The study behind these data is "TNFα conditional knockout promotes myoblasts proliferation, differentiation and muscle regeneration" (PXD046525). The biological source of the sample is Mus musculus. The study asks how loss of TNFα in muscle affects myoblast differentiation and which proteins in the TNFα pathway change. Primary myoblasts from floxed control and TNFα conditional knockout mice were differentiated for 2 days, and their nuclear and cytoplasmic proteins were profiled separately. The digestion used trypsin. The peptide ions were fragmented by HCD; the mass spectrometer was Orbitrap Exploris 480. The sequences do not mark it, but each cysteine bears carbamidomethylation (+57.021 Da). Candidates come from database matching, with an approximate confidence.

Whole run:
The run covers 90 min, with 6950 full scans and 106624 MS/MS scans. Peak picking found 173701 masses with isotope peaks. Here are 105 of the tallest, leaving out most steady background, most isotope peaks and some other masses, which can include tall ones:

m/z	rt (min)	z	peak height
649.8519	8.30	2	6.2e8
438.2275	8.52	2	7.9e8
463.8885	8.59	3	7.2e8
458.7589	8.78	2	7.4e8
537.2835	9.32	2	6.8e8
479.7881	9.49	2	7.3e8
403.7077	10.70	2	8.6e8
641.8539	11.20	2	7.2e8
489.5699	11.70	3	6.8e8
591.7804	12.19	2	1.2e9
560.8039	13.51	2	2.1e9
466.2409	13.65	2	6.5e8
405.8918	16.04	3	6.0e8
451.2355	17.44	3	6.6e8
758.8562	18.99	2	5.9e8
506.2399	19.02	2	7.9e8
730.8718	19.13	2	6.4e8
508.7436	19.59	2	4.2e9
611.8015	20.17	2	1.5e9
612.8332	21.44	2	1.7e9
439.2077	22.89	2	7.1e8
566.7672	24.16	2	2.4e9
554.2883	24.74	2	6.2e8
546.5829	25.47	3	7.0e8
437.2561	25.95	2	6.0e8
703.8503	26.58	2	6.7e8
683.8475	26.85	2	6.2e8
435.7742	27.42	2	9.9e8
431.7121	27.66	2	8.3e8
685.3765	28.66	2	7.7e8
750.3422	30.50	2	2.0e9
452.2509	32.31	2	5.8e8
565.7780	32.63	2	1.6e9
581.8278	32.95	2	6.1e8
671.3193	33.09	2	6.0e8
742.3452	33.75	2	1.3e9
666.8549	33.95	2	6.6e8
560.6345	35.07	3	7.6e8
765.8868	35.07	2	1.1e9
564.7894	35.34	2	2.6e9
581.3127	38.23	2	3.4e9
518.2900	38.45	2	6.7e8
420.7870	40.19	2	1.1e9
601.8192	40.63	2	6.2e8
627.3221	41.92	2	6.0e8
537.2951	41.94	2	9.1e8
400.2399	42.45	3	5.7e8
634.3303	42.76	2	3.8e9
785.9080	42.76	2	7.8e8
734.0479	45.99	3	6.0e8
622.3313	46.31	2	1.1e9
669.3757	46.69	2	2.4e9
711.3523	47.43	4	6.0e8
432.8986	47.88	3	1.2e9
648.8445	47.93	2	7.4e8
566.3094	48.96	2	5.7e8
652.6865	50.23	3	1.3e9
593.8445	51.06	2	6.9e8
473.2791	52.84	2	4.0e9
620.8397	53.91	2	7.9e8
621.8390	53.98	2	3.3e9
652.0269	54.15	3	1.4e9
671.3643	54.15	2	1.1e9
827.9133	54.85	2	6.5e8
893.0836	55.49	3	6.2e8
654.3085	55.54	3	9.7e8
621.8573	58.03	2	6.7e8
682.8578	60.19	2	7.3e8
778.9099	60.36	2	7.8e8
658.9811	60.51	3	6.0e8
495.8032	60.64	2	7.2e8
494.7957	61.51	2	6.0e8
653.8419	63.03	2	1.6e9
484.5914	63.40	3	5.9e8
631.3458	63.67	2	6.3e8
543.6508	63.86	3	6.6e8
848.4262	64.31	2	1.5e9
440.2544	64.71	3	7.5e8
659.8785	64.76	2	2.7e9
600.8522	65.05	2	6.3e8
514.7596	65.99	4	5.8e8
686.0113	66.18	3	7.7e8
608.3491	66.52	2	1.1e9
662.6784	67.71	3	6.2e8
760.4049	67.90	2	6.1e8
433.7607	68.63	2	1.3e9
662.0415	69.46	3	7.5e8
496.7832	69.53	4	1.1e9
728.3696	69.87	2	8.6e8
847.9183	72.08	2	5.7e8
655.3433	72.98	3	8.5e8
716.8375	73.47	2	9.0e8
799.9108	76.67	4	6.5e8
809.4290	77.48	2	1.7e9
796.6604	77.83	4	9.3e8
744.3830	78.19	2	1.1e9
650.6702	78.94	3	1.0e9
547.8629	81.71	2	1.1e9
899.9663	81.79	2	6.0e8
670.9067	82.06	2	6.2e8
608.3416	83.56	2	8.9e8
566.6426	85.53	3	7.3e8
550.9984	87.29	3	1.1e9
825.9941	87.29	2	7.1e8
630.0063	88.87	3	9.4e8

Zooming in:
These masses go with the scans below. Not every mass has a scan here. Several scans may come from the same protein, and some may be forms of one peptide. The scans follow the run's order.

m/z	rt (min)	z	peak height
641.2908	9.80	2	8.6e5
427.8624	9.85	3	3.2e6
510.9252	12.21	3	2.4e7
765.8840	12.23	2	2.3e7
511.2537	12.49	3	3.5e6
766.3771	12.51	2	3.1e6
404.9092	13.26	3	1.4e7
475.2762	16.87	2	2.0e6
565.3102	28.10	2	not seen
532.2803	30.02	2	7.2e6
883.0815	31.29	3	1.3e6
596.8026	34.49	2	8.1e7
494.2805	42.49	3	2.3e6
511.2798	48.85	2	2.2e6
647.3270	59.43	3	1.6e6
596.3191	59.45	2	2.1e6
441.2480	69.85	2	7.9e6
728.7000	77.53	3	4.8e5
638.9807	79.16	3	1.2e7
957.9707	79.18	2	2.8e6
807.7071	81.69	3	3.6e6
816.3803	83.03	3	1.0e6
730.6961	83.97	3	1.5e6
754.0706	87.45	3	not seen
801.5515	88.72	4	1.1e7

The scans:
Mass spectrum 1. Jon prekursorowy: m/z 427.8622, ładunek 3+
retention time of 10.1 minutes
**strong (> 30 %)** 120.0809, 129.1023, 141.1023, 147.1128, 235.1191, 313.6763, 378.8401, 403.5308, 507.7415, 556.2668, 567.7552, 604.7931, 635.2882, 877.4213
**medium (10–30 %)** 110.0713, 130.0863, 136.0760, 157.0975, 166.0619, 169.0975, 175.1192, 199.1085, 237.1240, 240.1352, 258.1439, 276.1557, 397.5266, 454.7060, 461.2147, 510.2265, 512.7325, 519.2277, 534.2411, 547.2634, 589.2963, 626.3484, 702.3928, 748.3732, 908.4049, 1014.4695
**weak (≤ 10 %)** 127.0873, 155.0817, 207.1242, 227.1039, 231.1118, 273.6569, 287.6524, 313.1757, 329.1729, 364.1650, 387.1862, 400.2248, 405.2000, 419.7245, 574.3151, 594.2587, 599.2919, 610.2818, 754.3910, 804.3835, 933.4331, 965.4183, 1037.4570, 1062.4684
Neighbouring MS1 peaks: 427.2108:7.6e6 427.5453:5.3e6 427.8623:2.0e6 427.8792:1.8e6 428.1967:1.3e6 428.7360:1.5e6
Leading candidate: FPESCRPCTK
Confidence: 90%
Ion assignments: 147.1128 (y1); 908.4049 (y7); 454.7060 (y7 2+); 1037.4570 (y8); 519.2277 (y8 2+); 567.7552 (y9 2+); 378.8401 (y9 3+); 129.1023 (y1-H2O); 130.0863 (y1-NH3); 510.2265 (y8-H2O 2+); 120.0809 (F immonium)
Apparently also in the isolation window: APPHELTEEEK (3+, m/z 427.21): 169.0975 (b2); 276.1557 (y2); 405.2000 (y3); 534.2411 (y4); 635.2882 (y5); 748.3732 (y6); 1014.4695 (y8)

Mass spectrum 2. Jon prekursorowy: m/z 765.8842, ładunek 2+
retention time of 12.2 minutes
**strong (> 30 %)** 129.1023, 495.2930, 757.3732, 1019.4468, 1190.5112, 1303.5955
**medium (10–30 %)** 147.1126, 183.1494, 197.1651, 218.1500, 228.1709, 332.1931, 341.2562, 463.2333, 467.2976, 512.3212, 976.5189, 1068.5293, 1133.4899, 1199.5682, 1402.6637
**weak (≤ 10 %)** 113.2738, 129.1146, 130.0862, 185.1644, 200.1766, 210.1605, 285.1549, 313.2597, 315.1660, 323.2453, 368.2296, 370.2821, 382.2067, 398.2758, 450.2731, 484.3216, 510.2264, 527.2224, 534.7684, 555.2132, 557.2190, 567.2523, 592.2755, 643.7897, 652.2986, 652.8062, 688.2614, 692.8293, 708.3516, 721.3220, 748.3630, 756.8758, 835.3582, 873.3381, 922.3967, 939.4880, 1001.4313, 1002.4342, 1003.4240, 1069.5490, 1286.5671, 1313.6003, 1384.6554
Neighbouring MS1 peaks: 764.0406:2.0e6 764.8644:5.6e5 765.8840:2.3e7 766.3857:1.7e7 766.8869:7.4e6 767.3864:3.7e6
Leading candidate: KVLGNPSNEEMNAK
Confidence: 99%
Ion assignments: 147.1126 (y1); 218.1500 (y2); 332.1931 (y3); 463.2333 (y4); 592.2755 (y5); 721.3220 (y6); 835.3582 (y7); 922.3967 (y8); 1019.4468 (y9); 510.2264 (y9 2+); 1133.4899 (y10); 567.2523 (y10 2+); 1190.5112 (y11); 1303.5955 (y12); 652.2986 (y12 2+); 1402.6637 (y13); 228.1709 (b2); 341.2562 (b3); 398.2758 (b4); 512.3212 (b5); 939.4880 (b9); 1068.5293 (b10); 534.7684 (b10 2+); 1199.5682 (b11); 1384.6554 (b13); 692.8293 (b13 2+); 129.1023 (y1-H2O); 130.0862 (y1-NH3); 315.1660 (y3-NH3); 1001.4313 (y9-H2O); 1286.5671 (y12-NH3); 643.7897 (y12-NH3 2+); 210.1605 (b2-H2O); 323.2453 (b3-H2O); 495.2930 (b5-NH3); 200.1766 (a2); 313.2597 (a3); 370.2821 (a4); 484.3216 (a5); 756.8758 (precursor-H2O 2+); 757.3732 (precursor-NH3 2+); 285.1549 (int LGN); 382.2067 (int LGNP); 557.2190 (int PSNEE); 688.2614 (int PSNEEM); 652.8062 (y12 2+ 13C)

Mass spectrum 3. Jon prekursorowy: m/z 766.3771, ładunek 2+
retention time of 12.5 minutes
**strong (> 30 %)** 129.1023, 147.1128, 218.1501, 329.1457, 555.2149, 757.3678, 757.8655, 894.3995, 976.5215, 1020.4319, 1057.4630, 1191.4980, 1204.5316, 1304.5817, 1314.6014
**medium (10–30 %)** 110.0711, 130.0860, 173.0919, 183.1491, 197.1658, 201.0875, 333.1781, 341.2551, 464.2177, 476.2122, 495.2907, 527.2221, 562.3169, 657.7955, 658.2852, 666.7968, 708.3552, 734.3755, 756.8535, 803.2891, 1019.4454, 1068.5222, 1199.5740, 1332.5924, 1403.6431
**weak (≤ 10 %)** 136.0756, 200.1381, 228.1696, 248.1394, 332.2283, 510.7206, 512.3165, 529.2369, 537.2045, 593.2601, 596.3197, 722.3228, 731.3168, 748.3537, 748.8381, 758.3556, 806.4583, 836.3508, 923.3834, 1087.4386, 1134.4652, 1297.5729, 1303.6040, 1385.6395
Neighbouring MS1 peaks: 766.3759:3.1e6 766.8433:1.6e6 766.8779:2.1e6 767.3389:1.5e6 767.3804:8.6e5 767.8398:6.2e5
Relative to scan 2, this peptide measures about 0.99 Da heavier. Recurring here: that scan's b2, b3, b5, b10, b11, y1 and y2. Shifted by that mass: scan 2's b13 to 1385.6395, y3 to 333.1781, y4 to 464.2177, y5 to 593.2601, y7 to 836.3508.
Leading candidate: KVLGNPSNEEMN(deam)AK
Confidence: 99%
Ion assignments: 147.1128 (y1); 218.1501 (y2); 333.1781 (y3); 464.2177 (y4); 593.2601 (y5); 836.3508 (y7); 923.3834 (y8); 1020.4319 (y9); 510.7206 (y9 2+); 1134.4652 (y10); 1191.4980 (y11); 1304.5817 (y12); 1403.6431 (y13); 228.1696 (b2); 341.2551 (b3); 512.3165 (b5); 1068.5222 (b10); 1199.5740 (b11); 1314.6014 (b12); 1385.6395 (b13); 129.1023 (y1-H2O); 130.0860 (y1-NH3); 200.1381 (y2-H2O); 495.2907 (b5-NH3); 1297.5729 (b12-NH3); 757.3678 (precursor-H2O 2+); 757.8655 (precursor-NH3 2+)

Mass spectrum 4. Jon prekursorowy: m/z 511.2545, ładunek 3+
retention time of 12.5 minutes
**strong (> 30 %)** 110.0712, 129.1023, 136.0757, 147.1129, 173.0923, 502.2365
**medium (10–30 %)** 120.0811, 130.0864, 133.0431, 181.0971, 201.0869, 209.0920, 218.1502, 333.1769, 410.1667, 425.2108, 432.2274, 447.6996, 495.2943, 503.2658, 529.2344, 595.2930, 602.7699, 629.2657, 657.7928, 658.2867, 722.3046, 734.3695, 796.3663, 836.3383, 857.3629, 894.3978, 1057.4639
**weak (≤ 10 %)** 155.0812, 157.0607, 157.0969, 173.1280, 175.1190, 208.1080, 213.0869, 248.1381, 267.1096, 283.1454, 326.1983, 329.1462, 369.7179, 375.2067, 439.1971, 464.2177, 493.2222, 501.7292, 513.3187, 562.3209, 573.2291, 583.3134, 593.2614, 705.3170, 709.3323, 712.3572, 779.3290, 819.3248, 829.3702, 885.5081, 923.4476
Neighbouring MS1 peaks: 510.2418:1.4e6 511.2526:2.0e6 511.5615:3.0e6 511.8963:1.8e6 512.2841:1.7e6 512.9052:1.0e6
The same neutral mass as scan 3, at another charge and at about the same time. Recurring here: that scan's y1, y2, y3, y4, y5 and y7.
Leading candidate: KVLGNPSNEEMN(deam)AK
Confidence: 99%
Ion assignments: 147.1129 (y1); 218.1502 (y2); 333.1769 (y3); 464.2177 (y4); 593.2614 (y5); 722.3046 (y6); 836.3383 (y7); 129.1023 (y1-H2O); 130.0864 (y1-NH3); 819.3248 (y7-NH3); 410.1667 (y7-NH3 2+); 495.2943 (b5-NH3)

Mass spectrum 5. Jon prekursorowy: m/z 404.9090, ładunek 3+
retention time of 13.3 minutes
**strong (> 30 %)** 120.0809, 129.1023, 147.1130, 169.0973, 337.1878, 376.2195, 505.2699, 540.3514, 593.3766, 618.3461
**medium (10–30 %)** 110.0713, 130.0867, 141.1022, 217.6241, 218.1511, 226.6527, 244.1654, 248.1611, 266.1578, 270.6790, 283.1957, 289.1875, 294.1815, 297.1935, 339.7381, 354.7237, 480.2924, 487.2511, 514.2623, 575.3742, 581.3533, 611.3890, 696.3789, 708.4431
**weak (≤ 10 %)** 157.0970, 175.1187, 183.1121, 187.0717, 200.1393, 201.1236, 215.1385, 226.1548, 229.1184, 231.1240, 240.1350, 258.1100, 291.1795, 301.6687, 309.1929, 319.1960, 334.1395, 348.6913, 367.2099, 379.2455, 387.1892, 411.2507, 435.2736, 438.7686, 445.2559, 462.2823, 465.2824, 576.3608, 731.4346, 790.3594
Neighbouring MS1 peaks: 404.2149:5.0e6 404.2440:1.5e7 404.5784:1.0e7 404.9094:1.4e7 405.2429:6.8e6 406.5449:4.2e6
Leading candidate: PAPAPAPAPAKPK
Confidence: 99%
Ion assignments: 147.1130 (y1); 244.1654 (y2); 540.3514 (y5); 270.6790 (y5 2+); 611.3890 (y6); 708.4431 (y7); 354.7237 (y7 2+); 438.7686 (y9 2+); 169.0973 (b2); 337.1878 (b4); 129.1023 (y1-H2O); 130.0867 (y1-NH3); 226.1548 (y2-H2O); 141.1022 (a2); 309.1929 (a4); 240.1350 (int APA); 297.1935 (int PAK); 465.2824 (int PAPAK)

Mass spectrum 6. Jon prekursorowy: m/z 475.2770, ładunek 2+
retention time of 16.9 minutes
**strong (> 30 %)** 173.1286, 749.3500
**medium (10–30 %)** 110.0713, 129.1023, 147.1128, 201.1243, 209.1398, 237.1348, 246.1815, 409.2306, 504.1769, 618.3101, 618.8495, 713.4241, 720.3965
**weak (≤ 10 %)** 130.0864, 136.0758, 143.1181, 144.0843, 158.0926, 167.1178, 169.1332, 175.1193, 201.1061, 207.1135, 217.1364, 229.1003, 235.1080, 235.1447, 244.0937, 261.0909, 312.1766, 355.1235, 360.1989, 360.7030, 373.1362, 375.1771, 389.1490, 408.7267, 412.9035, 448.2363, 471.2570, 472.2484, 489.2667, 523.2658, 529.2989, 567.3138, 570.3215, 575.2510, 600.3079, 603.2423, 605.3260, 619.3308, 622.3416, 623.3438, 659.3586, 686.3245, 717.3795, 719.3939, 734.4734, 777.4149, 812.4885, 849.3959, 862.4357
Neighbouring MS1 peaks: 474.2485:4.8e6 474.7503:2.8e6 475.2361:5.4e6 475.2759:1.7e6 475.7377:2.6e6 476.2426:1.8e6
Leading candidate: HVLAT(-h2o)LGEK
Confidence: 40%
Alternatives: HVLATLGE(-h2o)K (15%)
Ion assignments (top candidate): 147.1128 (y1); 529.2989 (y5); 713.4241 (y7); 812.4885 (y8); 237.1348 (b2); 129.1023 (y1-H2O); 130.0864 (y1-NH3); 209.1398 (a2); 110.0713 (H immonium)

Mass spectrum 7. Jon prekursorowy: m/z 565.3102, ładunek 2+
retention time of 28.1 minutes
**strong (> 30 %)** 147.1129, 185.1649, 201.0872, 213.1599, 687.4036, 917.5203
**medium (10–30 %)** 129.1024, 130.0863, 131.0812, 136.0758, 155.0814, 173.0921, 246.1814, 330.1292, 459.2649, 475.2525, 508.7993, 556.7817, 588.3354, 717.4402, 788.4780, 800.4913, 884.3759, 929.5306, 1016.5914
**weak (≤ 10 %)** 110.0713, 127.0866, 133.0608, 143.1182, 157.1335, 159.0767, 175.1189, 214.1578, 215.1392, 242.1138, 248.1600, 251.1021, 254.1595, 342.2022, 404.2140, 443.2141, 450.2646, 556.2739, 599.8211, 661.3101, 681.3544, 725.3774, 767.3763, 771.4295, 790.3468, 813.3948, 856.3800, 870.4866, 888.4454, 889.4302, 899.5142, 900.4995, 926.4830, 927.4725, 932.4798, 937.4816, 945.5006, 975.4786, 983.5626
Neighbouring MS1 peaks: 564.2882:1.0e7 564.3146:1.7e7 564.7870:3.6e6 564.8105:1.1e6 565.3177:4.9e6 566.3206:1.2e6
Leading candidate: AEEIVLAQEK
Confidence: 99%
Ion assignments: 147.1129 (y1); 404.2140 (y3); 475.2525 (y4); 588.3354 (y5); 687.4036 (y6); 800.4913 (y7); 929.5306 (y8); 201.0872 (b2); 330.1292 (b3); 443.2141 (b4); 129.1024 (y1-H2O); 130.0863 (y1-NH3); 173.0921 (a2)
Apparently also in the isolation window: LVEAGRPFIK (2+, m/z 565.34): 213.1599 (b2); 342.2022 (b3); 717.4402 (y6); 788.4780 (y7); 870.4866 (b8); 917.5203 (y8); 983.5626 (b9); 1016.5914 (y9)

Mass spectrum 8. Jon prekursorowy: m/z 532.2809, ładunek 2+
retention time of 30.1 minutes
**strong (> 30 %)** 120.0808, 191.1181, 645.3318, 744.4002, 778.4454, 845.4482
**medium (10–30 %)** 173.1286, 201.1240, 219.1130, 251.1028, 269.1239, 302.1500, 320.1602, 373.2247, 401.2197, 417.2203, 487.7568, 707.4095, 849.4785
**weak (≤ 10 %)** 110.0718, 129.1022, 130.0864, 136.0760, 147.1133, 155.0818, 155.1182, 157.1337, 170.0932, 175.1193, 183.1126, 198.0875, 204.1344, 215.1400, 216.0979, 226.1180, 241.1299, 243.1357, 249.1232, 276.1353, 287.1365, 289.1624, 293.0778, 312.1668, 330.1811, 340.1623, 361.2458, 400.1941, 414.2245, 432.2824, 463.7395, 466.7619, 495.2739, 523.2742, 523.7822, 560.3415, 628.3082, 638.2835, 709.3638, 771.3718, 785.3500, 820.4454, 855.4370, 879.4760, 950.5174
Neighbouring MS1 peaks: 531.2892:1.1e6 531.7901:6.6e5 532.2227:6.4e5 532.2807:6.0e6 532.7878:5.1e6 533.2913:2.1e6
Leading candidate: AFTVIDQNR
Confidence: 99%
Ion assignments: 175.1193 (y1); 289.1624 (y2); 417.2203 (y3); 645.3318 (y5); 744.4002 (y6); 845.4482 (y7); 219.1130 (b2); 320.1602 (b3); 400.1941 (y3-NH3); 628.3082 (y5-NH3); 414.2245 (y7-H2O 2+); 487.7568 (y8-H2O 2+); 302.1500 (b3-H2O); 401.2197 (b4-H2O); 191.1181 (a2); 523.2742 (precursor-H2O 2+); 173.1286 (int TV-CO); 183.1126 (int TV-H2O); 201.1240 (int TV); 249.1232 (int FT); 120.0808 (F immonium)

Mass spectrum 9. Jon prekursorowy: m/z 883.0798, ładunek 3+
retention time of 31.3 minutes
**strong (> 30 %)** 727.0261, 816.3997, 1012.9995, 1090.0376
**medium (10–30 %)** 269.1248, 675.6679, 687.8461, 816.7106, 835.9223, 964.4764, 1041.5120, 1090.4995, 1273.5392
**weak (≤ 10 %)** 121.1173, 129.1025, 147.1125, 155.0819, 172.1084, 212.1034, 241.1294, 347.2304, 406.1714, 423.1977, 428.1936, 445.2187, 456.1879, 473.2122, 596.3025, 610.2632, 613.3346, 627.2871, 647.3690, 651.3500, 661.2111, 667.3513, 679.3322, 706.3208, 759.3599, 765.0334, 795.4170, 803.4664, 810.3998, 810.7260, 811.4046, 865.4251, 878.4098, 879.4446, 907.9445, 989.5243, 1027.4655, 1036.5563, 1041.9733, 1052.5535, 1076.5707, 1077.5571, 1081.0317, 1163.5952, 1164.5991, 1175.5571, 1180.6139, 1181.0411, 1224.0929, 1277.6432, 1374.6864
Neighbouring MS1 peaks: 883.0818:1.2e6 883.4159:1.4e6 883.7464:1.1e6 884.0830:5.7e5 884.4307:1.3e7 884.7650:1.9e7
Leading candidate: IKDQQPDSDMDPNSSGEGVNSVSIK
Confidence: 90%
Ion assignments: 147.1125 (y1); 347.2304 (y3); 647.3690 (y6); 803.4664 (y8); 989.5243 (y10); 1076.5707 (y11); 1163.5952 (y12); 1277.6432 (y13); 1374.6864 (y14); 687.8461 (y14 2+); 613.3346 (b5); 1027.4655 (b9); 1273.5392 (b11); 129.1025 (y1-H2O); 679.3322 (y14-NH3 2+); 596.3025 (b5-NH3); 1164.5991 (y12 13C)

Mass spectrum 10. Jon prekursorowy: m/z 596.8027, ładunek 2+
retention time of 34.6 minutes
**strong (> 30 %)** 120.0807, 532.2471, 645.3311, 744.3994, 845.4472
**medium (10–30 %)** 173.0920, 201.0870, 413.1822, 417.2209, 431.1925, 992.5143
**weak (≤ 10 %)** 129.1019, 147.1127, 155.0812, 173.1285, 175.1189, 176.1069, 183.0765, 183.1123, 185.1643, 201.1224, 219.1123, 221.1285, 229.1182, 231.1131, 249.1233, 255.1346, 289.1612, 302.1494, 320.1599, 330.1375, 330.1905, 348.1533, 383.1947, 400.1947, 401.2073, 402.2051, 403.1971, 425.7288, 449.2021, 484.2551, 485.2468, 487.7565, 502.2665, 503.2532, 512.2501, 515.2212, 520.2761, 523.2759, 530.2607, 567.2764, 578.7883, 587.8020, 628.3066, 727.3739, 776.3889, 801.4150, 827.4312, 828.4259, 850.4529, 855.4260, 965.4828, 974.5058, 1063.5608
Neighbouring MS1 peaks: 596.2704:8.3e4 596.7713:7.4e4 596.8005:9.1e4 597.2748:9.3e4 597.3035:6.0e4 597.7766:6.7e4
Against scan 8, the neutral mass is about 129.04 Da heavier. Shared peaks include scan 8's y1, y2, y3, y5, y6 and y7. Moved by the same mass: scan 8's b2 to 348.1533 (b3 here), b3 to 449.2021 (b4 here).
Leading candidate: EAFTVIDQNR
Confidence: 99%
Ion assignments: 175.1189 (y1); 289.1612 (y2); 417.2209 (y3); 532.2471 (y4); 645.3311 (y5); 744.3994 (y6); 845.4472 (y7); 992.5143 (y8); 1063.5608 (y9); 201.0870 (b2); 348.1533 (b3); 449.2021 (b4); 776.3889 (b7); 400.1947 (y3-NH3); 515.2212 (y4-NH3); 628.3066 (y5-NH3); 727.3739 (y6-NH3); 827.4312 (y7-H2O); 828.4259 (y7-NH3); 974.5058 (y8-H2O); 487.7565 (y8-H2O 2+); 523.2759 (y9-H2O 2+); 183.0765 (b2-H2O); 431.1925 (b4-H2O); 530.2607 (b5-H2O); 173.0920 (a2); 320.1599 (a3); 587.8020 (precursor-H2O 2+); 173.1285 (int TV-CO); 183.1123 (int TV-H2O); 201.1224 (int TV); 219.1123 (int AF); 221.1285 (int FT-CO); 229.1182 (int ID); 231.1131 (int FT-H2O); 249.1233 (int FT); 120.0807 (F immonium)

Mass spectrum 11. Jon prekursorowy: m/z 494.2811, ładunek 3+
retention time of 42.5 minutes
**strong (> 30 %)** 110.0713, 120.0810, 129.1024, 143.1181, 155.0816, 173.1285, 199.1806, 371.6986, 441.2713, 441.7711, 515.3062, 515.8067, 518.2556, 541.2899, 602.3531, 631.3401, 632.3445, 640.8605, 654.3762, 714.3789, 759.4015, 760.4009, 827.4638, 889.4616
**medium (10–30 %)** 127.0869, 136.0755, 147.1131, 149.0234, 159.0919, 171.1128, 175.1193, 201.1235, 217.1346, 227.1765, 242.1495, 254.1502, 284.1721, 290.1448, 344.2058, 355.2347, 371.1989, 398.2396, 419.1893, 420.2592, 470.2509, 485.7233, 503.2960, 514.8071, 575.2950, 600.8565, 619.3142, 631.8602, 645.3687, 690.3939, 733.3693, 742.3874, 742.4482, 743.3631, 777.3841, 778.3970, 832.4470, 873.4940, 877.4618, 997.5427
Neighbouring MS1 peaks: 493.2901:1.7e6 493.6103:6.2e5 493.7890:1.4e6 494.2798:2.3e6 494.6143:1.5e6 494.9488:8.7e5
Leading candidate: TVLRDEIIAWHK
Confidence: 99%
Ion assignments: 147.1131 (y1); 284.1721 (y2); 470.2509 (y3); 541.2899 (y4); 654.3762 (y5); 640.8605 (y10 2+); 690.3939 (y11 2+); 201.1235 (b2); 714.3789 (b6); 827.4638 (b7); 129.1024 (y1-H2O); 631.8602 (y10-H2O 2+); 632.3445 (y10-NH3 2+); 173.1285 (a2); 110.0713 (H immonium); 159.0919 (W immonium)
Apparently also in the isolation window: LLQLVEDR (2+, m/z 493.29): 175.1193 (y1); 227.1765 (b2); 290.1448 (y2); 355.2347 (b3); 419.1893 (y3); 518.2556 (y4); 631.3401 (y5); 759.4015 (y6)

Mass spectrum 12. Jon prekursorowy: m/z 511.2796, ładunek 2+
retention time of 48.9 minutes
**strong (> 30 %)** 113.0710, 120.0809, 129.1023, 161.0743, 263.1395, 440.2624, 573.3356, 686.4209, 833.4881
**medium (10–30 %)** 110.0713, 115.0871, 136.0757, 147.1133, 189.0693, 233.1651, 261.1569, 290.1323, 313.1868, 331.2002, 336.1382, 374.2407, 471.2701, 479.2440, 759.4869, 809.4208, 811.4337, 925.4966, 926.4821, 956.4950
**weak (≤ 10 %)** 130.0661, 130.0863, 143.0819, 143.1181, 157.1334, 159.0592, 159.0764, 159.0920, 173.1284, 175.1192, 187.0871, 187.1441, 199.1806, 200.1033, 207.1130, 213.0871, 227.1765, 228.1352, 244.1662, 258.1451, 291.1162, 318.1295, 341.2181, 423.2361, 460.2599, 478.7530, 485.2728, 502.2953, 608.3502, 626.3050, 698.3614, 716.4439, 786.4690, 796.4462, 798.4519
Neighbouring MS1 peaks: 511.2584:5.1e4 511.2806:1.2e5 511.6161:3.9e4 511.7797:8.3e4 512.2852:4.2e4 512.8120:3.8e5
Leading candidate: GMFLAQINK
Confidence: 99%
Ion assignments: 147.1133 (y1); 261.1569 (y2); 374.2407 (y3); 502.2953 (y4); 573.3356 (y5); 686.4209 (y6); 833.4881 (y7); 189.0693 (b2); 336.1382 (b3); 129.1023 (y1-H2O); 130.0863 (y1-NH3); 485.2728 (y4-NH3); 318.1295 (b3-H2O); 161.0743 (a2); 200.1033 (int AQ); 228.1352 (int IN); 313.1868 (int LAQ); 460.2599 (int FLAQ); 120.0809 (F immonium)

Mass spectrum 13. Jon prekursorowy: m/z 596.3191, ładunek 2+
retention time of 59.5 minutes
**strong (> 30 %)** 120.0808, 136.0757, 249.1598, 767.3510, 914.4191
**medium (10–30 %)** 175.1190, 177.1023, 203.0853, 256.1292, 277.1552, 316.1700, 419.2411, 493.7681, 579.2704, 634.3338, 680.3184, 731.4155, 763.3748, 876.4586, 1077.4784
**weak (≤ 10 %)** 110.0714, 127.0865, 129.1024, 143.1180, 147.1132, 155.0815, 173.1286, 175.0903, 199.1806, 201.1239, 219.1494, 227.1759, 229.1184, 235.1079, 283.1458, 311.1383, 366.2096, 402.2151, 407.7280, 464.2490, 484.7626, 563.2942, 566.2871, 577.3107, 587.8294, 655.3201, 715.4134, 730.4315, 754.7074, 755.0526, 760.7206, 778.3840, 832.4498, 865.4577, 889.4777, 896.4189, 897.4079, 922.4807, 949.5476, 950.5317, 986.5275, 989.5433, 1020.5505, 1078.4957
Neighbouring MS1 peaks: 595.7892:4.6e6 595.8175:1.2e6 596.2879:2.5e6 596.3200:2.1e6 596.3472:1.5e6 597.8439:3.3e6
Leading candidate: AMLIEAGSPFR
Confidence: 90%
Ion assignments: 175.1190 (y1); 419.2411 (y3); 563.2942 (y5); 634.3338 (y6); 763.3748 (y7); 876.4586 (y8); 989.5433 (y9); 203.0853 (b2); 316.1700 (b3); 402.2151 (y3-NH3); 175.0903 (a2); 120.0808 (F immonium)
Apparently also in the isolation window: LYFSTCPFR (2+, m/z 595.79): 277.1552 (b2); 579.2704 (y4); 680.3184 (y5); 767.3510 (y6); 914.4191 (y7); 1077.4784 (y8)

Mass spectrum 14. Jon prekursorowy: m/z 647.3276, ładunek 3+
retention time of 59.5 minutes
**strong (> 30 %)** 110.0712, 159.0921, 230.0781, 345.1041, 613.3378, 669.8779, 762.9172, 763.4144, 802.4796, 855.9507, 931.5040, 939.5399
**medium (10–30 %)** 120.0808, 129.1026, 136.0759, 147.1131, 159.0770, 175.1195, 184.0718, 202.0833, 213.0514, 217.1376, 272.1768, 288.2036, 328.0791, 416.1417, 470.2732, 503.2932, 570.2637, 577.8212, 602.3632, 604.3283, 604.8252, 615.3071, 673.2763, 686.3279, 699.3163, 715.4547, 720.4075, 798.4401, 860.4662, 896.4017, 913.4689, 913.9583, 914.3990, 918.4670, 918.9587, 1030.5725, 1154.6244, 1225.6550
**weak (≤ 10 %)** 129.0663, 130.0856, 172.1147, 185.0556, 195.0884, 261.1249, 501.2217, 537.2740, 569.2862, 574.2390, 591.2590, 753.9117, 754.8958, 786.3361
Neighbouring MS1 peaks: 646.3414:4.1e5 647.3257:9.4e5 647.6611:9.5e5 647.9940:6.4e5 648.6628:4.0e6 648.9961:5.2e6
Leading candidate: NDDAWLASQHSLVSQLR
Confidence: 99%
Ion assignments: 175.1195 (y1); 288.2036 (y2); 503.2932 (y4); 602.3632 (y5); 715.4547 (y6); 802.4796 (y7); 939.5399 (y8); 470.2732 (y8 2+); 1154.6244 (y10); 577.8212 (y10 2+); 1225.6550 (y11); 613.3378 (y11 2+); 669.8779 (y12 2+); 762.9172 (y13 2+); 798.4401 (y14 2+); 855.9507 (y15 2+); 913.4689 (y16 2+); 230.0781 (b2); 345.1041 (b3); 416.1417 (b4); 786.3361 (b7); 604.3283 (y11-H2O 2+); 604.8252 (y11-NH3 2+); 753.9117 (y13-H2O 2+); 213.0514 (b2-NH3); 328.0791 (b3-NH3); 202.0833 (a2); 159.0770 (int AS); 110.0712 (H immonium); 159.0921 (W immonium); 763.4144 (y13 2+ 13C)

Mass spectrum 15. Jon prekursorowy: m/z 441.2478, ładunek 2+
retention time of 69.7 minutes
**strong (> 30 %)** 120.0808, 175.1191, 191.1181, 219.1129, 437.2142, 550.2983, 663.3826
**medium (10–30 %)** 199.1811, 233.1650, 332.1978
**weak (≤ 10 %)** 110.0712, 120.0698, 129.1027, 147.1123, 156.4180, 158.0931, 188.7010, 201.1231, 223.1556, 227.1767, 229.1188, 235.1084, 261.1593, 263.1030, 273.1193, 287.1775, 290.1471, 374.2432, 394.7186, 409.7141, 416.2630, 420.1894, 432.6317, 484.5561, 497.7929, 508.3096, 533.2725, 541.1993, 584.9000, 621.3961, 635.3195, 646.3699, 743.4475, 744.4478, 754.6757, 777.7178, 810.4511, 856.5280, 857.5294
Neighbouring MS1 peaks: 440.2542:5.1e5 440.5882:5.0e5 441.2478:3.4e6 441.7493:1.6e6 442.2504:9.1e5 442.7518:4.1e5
Leading candidate: AFLLFDR
Confidence: 99%
Ion assignments: 175.1191 (y1); 290.1471 (y2); 437.2142 (y3); 550.2983 (y4); 663.3826 (y5); 810.4511 (y6); 219.1129 (b2); 332.1978 (b3); 158.0931 (y1-NH3); 273.1193 (y2-NH3); 420.1894 (y3-NH3); 533.2725 (y4-NH3); 191.1181 (a2); 199.1811 (int LL-CO); 227.1767 (int LL); 233.1650 (int FL-CO); 235.1084 (int FD-CO); 261.1593 (int FL); 263.1030 (int FD); 374.2432 (int FLL); 120.0808 (F immonium)

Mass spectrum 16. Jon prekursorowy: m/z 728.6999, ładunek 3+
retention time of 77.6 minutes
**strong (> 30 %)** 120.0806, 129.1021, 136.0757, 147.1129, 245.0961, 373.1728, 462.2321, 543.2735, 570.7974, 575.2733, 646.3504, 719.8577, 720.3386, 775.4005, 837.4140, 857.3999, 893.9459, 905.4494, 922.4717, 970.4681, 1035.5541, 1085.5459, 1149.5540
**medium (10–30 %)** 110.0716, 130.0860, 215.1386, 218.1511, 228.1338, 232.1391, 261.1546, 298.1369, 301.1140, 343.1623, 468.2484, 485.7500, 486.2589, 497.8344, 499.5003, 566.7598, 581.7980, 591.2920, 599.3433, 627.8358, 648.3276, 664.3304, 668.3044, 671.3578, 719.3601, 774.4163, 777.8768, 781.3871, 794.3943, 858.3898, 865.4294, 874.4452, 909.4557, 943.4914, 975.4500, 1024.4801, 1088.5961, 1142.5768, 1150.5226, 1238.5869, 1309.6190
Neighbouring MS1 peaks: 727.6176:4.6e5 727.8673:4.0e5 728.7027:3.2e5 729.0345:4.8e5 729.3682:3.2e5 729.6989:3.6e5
Leading candidate: KIEFEQFLPM(ox)MQAISNNK
Confidence: 95%
Alternatives: KIEFEQFLPMM(ox)QAISNNK (5%)
Ion assignments (top candidate): 147.1129 (y1); 261.1546 (y2); 462.2321 (y4); 646.3504 (y6); 774.4163 (y7); 905.4494 (y8); 1149.5540 (y10); 575.2733 (y10 2+); 775.4005 (b6); 922.4717 (b7); 1035.5541 (b8); 129.1021 (y1-H2O); 130.0860 (y1-NH3); 1085.5459 (y10-CH4SO); 543.2735 (y10-CH4SO 2+); 566.7598 (y10-NH3 2+); 120.0806 (F immonium)

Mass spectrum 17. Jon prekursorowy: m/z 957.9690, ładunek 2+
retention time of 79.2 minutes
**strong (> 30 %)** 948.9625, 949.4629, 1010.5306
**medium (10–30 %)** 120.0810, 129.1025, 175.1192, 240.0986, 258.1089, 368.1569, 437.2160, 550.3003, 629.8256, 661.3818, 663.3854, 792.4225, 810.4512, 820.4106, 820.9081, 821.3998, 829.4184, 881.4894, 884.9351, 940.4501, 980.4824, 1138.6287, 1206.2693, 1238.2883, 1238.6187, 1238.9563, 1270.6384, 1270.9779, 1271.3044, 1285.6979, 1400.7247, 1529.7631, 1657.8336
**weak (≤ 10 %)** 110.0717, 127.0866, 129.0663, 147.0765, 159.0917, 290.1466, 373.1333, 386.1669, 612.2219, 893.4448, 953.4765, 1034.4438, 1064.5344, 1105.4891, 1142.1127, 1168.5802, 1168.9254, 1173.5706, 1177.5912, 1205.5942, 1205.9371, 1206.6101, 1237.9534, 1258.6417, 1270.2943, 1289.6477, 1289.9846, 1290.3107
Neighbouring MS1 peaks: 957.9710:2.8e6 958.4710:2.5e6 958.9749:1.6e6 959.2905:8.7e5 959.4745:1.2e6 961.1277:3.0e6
Relative to scan 15, this peptide measures about 1033.44 Da heavier. Recurring here: scan 15's y1, y2, y3, y4, y5 and y6.
Leading candidate: EQQEDFKEAFLLFDR
Confidence: 99%
Ion assignments: 175.1192 (y1); 290.1466 (y2); 437.2160 (y3); 550.3003 (y4); 663.3854 (y5); 810.4512 (y6); 881.4894 (y7); 1010.5306 (y8); 1138.6287 (y9); 1285.6979 (y10); 1400.7247 (y11); 1529.7631 (y12); 1657.8336 (y13); 829.4184 (y13 2+); 893.4448 (y14 2+); 258.1089 (b2); 386.1669 (b3); 1034.4438 (b8); 1105.4891 (b9); 820.4106 (y13-H2O 2+); 820.9081 (y13-NH3 2+); 884.9351 (y14-NH3 2+); 240.0986 (b2-H2O); 368.1569 (b3-H2O); 612.2219 (b5-H2O); 948.9625 (precursor-H2O 2+); 949.4629 (precursor-NH3 2+); 373.1333 (int QED); 120.0810 (F immonium)

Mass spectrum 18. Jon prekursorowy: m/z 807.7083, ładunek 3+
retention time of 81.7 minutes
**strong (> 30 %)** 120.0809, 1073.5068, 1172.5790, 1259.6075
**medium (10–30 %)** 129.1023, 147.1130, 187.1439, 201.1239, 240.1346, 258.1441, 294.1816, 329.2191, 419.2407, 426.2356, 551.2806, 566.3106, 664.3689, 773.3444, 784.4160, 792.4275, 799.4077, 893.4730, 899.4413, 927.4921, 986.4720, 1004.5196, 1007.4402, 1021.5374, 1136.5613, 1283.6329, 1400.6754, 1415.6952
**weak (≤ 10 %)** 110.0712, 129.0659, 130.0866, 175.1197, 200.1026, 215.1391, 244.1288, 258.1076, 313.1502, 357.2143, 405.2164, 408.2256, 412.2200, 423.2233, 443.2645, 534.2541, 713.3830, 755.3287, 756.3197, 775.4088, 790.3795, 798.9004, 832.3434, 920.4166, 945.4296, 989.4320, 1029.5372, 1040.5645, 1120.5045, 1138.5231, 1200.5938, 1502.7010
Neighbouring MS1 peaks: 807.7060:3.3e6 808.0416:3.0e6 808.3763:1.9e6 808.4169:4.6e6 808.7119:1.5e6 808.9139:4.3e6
Leading candidate: AGAEGSSNVFSMFDQTQIQEFK
Confidence: 99%
Ion assignments: 147.1130 (y1); 294.1816 (y2); 423.2233 (y3); 551.2806 (y4); 664.3689 (y5); 792.4275 (y6); 893.4730 (y7); 1021.5374 (y8); 1136.5613 (y9); 1283.6329 (y10); 129.0659 (b2); 200.1026 (b3); 773.3444 (b9); 920.4166 (b10); 1007.4402 (b11); 129.1023 (y1-H2O); 130.0866 (y1-NH3); 405.2164 (y3-H2O); 534.2541 (y4-NH3); 775.4088 (y6-NH3); 1004.5196 (y8-NH3); 1138.5231 (y20-NH3 2+); 755.3287 (b9-H2O); 756.3197 (b9-NH3); 989.4320 (b11-H2O); 258.1076 (int GAE); 120.0809 (F immonium)

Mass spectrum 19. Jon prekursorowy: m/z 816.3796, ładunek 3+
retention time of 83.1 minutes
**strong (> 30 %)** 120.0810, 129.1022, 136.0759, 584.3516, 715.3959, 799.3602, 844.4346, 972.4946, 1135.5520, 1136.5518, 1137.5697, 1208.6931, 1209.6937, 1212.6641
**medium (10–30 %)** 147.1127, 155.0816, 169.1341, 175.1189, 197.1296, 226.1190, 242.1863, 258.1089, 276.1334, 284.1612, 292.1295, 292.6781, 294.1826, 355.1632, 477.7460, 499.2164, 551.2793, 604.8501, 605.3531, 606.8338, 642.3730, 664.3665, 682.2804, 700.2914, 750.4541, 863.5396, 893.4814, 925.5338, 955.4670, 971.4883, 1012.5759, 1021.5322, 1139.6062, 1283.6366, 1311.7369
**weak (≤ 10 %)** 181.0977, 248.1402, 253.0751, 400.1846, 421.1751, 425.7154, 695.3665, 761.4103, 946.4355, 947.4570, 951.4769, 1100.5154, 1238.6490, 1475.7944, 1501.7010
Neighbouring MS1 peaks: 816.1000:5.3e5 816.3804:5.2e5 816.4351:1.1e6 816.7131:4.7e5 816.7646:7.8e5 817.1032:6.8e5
Against scan 18, this peptide measures about 26.01 Da heavier. The peaks in common include that scan's y1, y2, y4, y5, y7, y8, y9 and y10. Moved by the same mass: scan 18's b2 to 155.0816, b3 to 226.1190, b9 to 799.3602, b10 to 946.4355.
Leading candidate: (+26)-AGAEGSSNVFSMFDQTQIQEFK
Confidence: 85%
Ion assignments: 147.1127 (y1); 294.1826 (y2); 551.2793 (y4); 664.3665 (y5); 893.4814 (y7); 1021.5322 (y8); 1136.5518 (y9); 1283.6366 (y10); 1501.7010 (y12); 155.0816 (b2); 226.1190 (b3); 355.1632 (b4); 499.2164 (b6); 700.2914 (b8); 799.3602 (b9); 946.4355 (b10); 129.1022 (y1-H2O); 682.2804 (b8-H2O); 258.1089 (int GAE); 120.0810 (F immonium)

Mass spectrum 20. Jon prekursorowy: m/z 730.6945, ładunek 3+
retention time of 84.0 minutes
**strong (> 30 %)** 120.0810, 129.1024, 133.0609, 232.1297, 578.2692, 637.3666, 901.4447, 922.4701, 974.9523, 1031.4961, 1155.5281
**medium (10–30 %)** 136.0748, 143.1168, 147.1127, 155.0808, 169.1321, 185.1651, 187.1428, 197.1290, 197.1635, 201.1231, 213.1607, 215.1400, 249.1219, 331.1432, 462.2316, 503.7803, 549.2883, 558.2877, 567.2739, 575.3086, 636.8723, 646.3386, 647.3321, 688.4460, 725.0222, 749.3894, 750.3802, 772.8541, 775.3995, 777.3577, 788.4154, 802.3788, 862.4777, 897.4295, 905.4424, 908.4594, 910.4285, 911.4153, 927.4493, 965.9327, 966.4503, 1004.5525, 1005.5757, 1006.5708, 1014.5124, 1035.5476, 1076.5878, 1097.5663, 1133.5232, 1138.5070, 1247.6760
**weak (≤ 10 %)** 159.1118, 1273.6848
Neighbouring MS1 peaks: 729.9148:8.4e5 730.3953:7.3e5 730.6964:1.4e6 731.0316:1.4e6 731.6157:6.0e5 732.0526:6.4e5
Leading candidate: none found

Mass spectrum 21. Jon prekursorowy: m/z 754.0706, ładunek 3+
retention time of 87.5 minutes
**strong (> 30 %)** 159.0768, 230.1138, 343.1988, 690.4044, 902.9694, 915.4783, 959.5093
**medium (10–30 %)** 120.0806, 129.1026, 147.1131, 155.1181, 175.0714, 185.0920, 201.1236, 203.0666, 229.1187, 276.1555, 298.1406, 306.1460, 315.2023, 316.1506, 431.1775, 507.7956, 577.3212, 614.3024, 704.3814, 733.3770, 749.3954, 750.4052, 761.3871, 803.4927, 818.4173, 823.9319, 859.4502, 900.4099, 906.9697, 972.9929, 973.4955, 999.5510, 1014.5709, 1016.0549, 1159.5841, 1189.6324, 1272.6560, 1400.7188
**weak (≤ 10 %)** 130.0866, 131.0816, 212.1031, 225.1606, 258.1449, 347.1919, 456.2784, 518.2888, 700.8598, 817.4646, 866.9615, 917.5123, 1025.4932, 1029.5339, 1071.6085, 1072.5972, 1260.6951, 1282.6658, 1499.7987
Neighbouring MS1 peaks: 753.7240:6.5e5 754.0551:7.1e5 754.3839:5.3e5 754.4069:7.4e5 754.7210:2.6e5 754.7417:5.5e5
Leading candidate: TGALLSAFVQLCHISTTLAEK
Confidence: 99%
Ion assignments: 147.1131 (y1); 276.1555 (y2); 347.1919 (y3); 749.3954 (y7); 999.5510 (y9); 1159.5841 (y10); 1272.6560 (y11); 1400.7188 (y12); 700.8598 (y12 2+); 1499.7987 (y13); 750.4052 (y13 2+); 823.9319 (y14 2+); 859.4502 (y15 2+); 902.9694 (y16 2+); 959.5093 (y17 2+); 1016.0549 (y18 2+); 159.0768 (b2); 230.1138 (b3); 343.1988 (b4); 456.2784 (b5); 129.1026 (y1-H2O); 130.0866 (y1-NH3); 258.1449 (y2-H2O); 212.1031 (b3-H2O); 131.0816 (a2); 315.2023 (a4); 201.1236 (int LS); 306.1460 (int SAF); 120.0806 (F immonium)
Apparently also in the isolation window: DSLDPSFTHAMQLLSVEIEK (3+, m/z 754.05): 203.0666 (b2); 316.1506 (b3); 431.1775 (b4); 704.3814 (y6); 817.4646 (y7); 1260.6951 (y11)

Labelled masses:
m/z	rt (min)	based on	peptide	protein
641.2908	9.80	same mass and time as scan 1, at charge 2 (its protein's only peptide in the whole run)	FPESCRPCTK	Tnfrsf22 (or a close relative) (rests on one peptide)
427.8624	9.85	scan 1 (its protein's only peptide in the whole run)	FPESCRPCTK	Tnfrsf22 (or a close relative) (rests on one peptide)
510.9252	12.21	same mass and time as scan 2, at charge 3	KVLGNPSNEEMNAK	Myl1
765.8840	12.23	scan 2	KVLGNPSNEEMNAK	Myl1
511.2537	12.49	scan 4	KVLGNPSNEEMN(deam)AK	Myl1
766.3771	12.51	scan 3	KVLGNPSNEEMN(deam)AK	Myl1
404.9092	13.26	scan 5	PAPAPAPAPAKPK	Myl1
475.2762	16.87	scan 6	HVLAT(-h2o)LGEK (only a guess)	Myl1 (or a close relative), if the peptide is right
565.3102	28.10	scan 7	AEEIVLAQEK	Trrap
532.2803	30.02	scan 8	AFTVIDQNR	Myl11
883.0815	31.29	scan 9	IKDQQPDSDMDPNSSGEGVNSVSIK	Trrap
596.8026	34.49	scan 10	EAFTVIDQNR	Myl11
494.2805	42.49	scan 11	TVLRDEIIAWHK	Trrap
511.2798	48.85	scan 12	GMFLAQINK	Trrap
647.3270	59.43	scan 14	NDDAWLASQHSLVSQLR	Trrap
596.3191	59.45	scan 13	AMLIEAGSPFR	Trrap
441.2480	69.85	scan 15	AFLLFDR	Myl1 (or a close relative)
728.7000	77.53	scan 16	KIEFEQFLPM(ox)MQAISNNK (site uncertain)	Myl1
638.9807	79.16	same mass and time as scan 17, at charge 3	EQQEDFKEAFLLFDR	Myl1
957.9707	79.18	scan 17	EQQEDFKEAFLLFDR	Myl1
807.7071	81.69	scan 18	AGAEGSSNVFSMFDQTQIQEFK	Myl11
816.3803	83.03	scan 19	(+26)-AGAEGSSNVFSMFDQTQIQEFK	Myl11
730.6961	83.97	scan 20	unknown	-
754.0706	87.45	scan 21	TGALLSAFVQLCHISTTLAEK	Trrap
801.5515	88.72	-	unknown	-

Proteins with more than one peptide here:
- Scans 2, 3, 4, 5, 15, 16 and 17: 5 peptides of Myosin light chain 1/3, skeletal muscle isoform (Myl1, P05977). These scans cover residues 16-28, 44-58 and 87-118 of its 188 residues. 1 of the peptides could also come from a close relative. Scan 6 may belong here too.
- Scans 7, 9, 11, 12, 13, 14 and 21: 7 peptides of Transformation/transcription domain-associated protein (Trrap, A0A1D5RLL4). These scans cover residues 1228-1237, 1546-1556, 1653-1669, 2022-2046, 2607-2627, 3126-3134 and 3772-3783 of its 3859 residues.
- Scans 8, 10, 18 and 19: 3 peptides of Myosin regulatory light chain 11 (Myl11, P97457). These scans cover residues 10-41 of its 169 residues.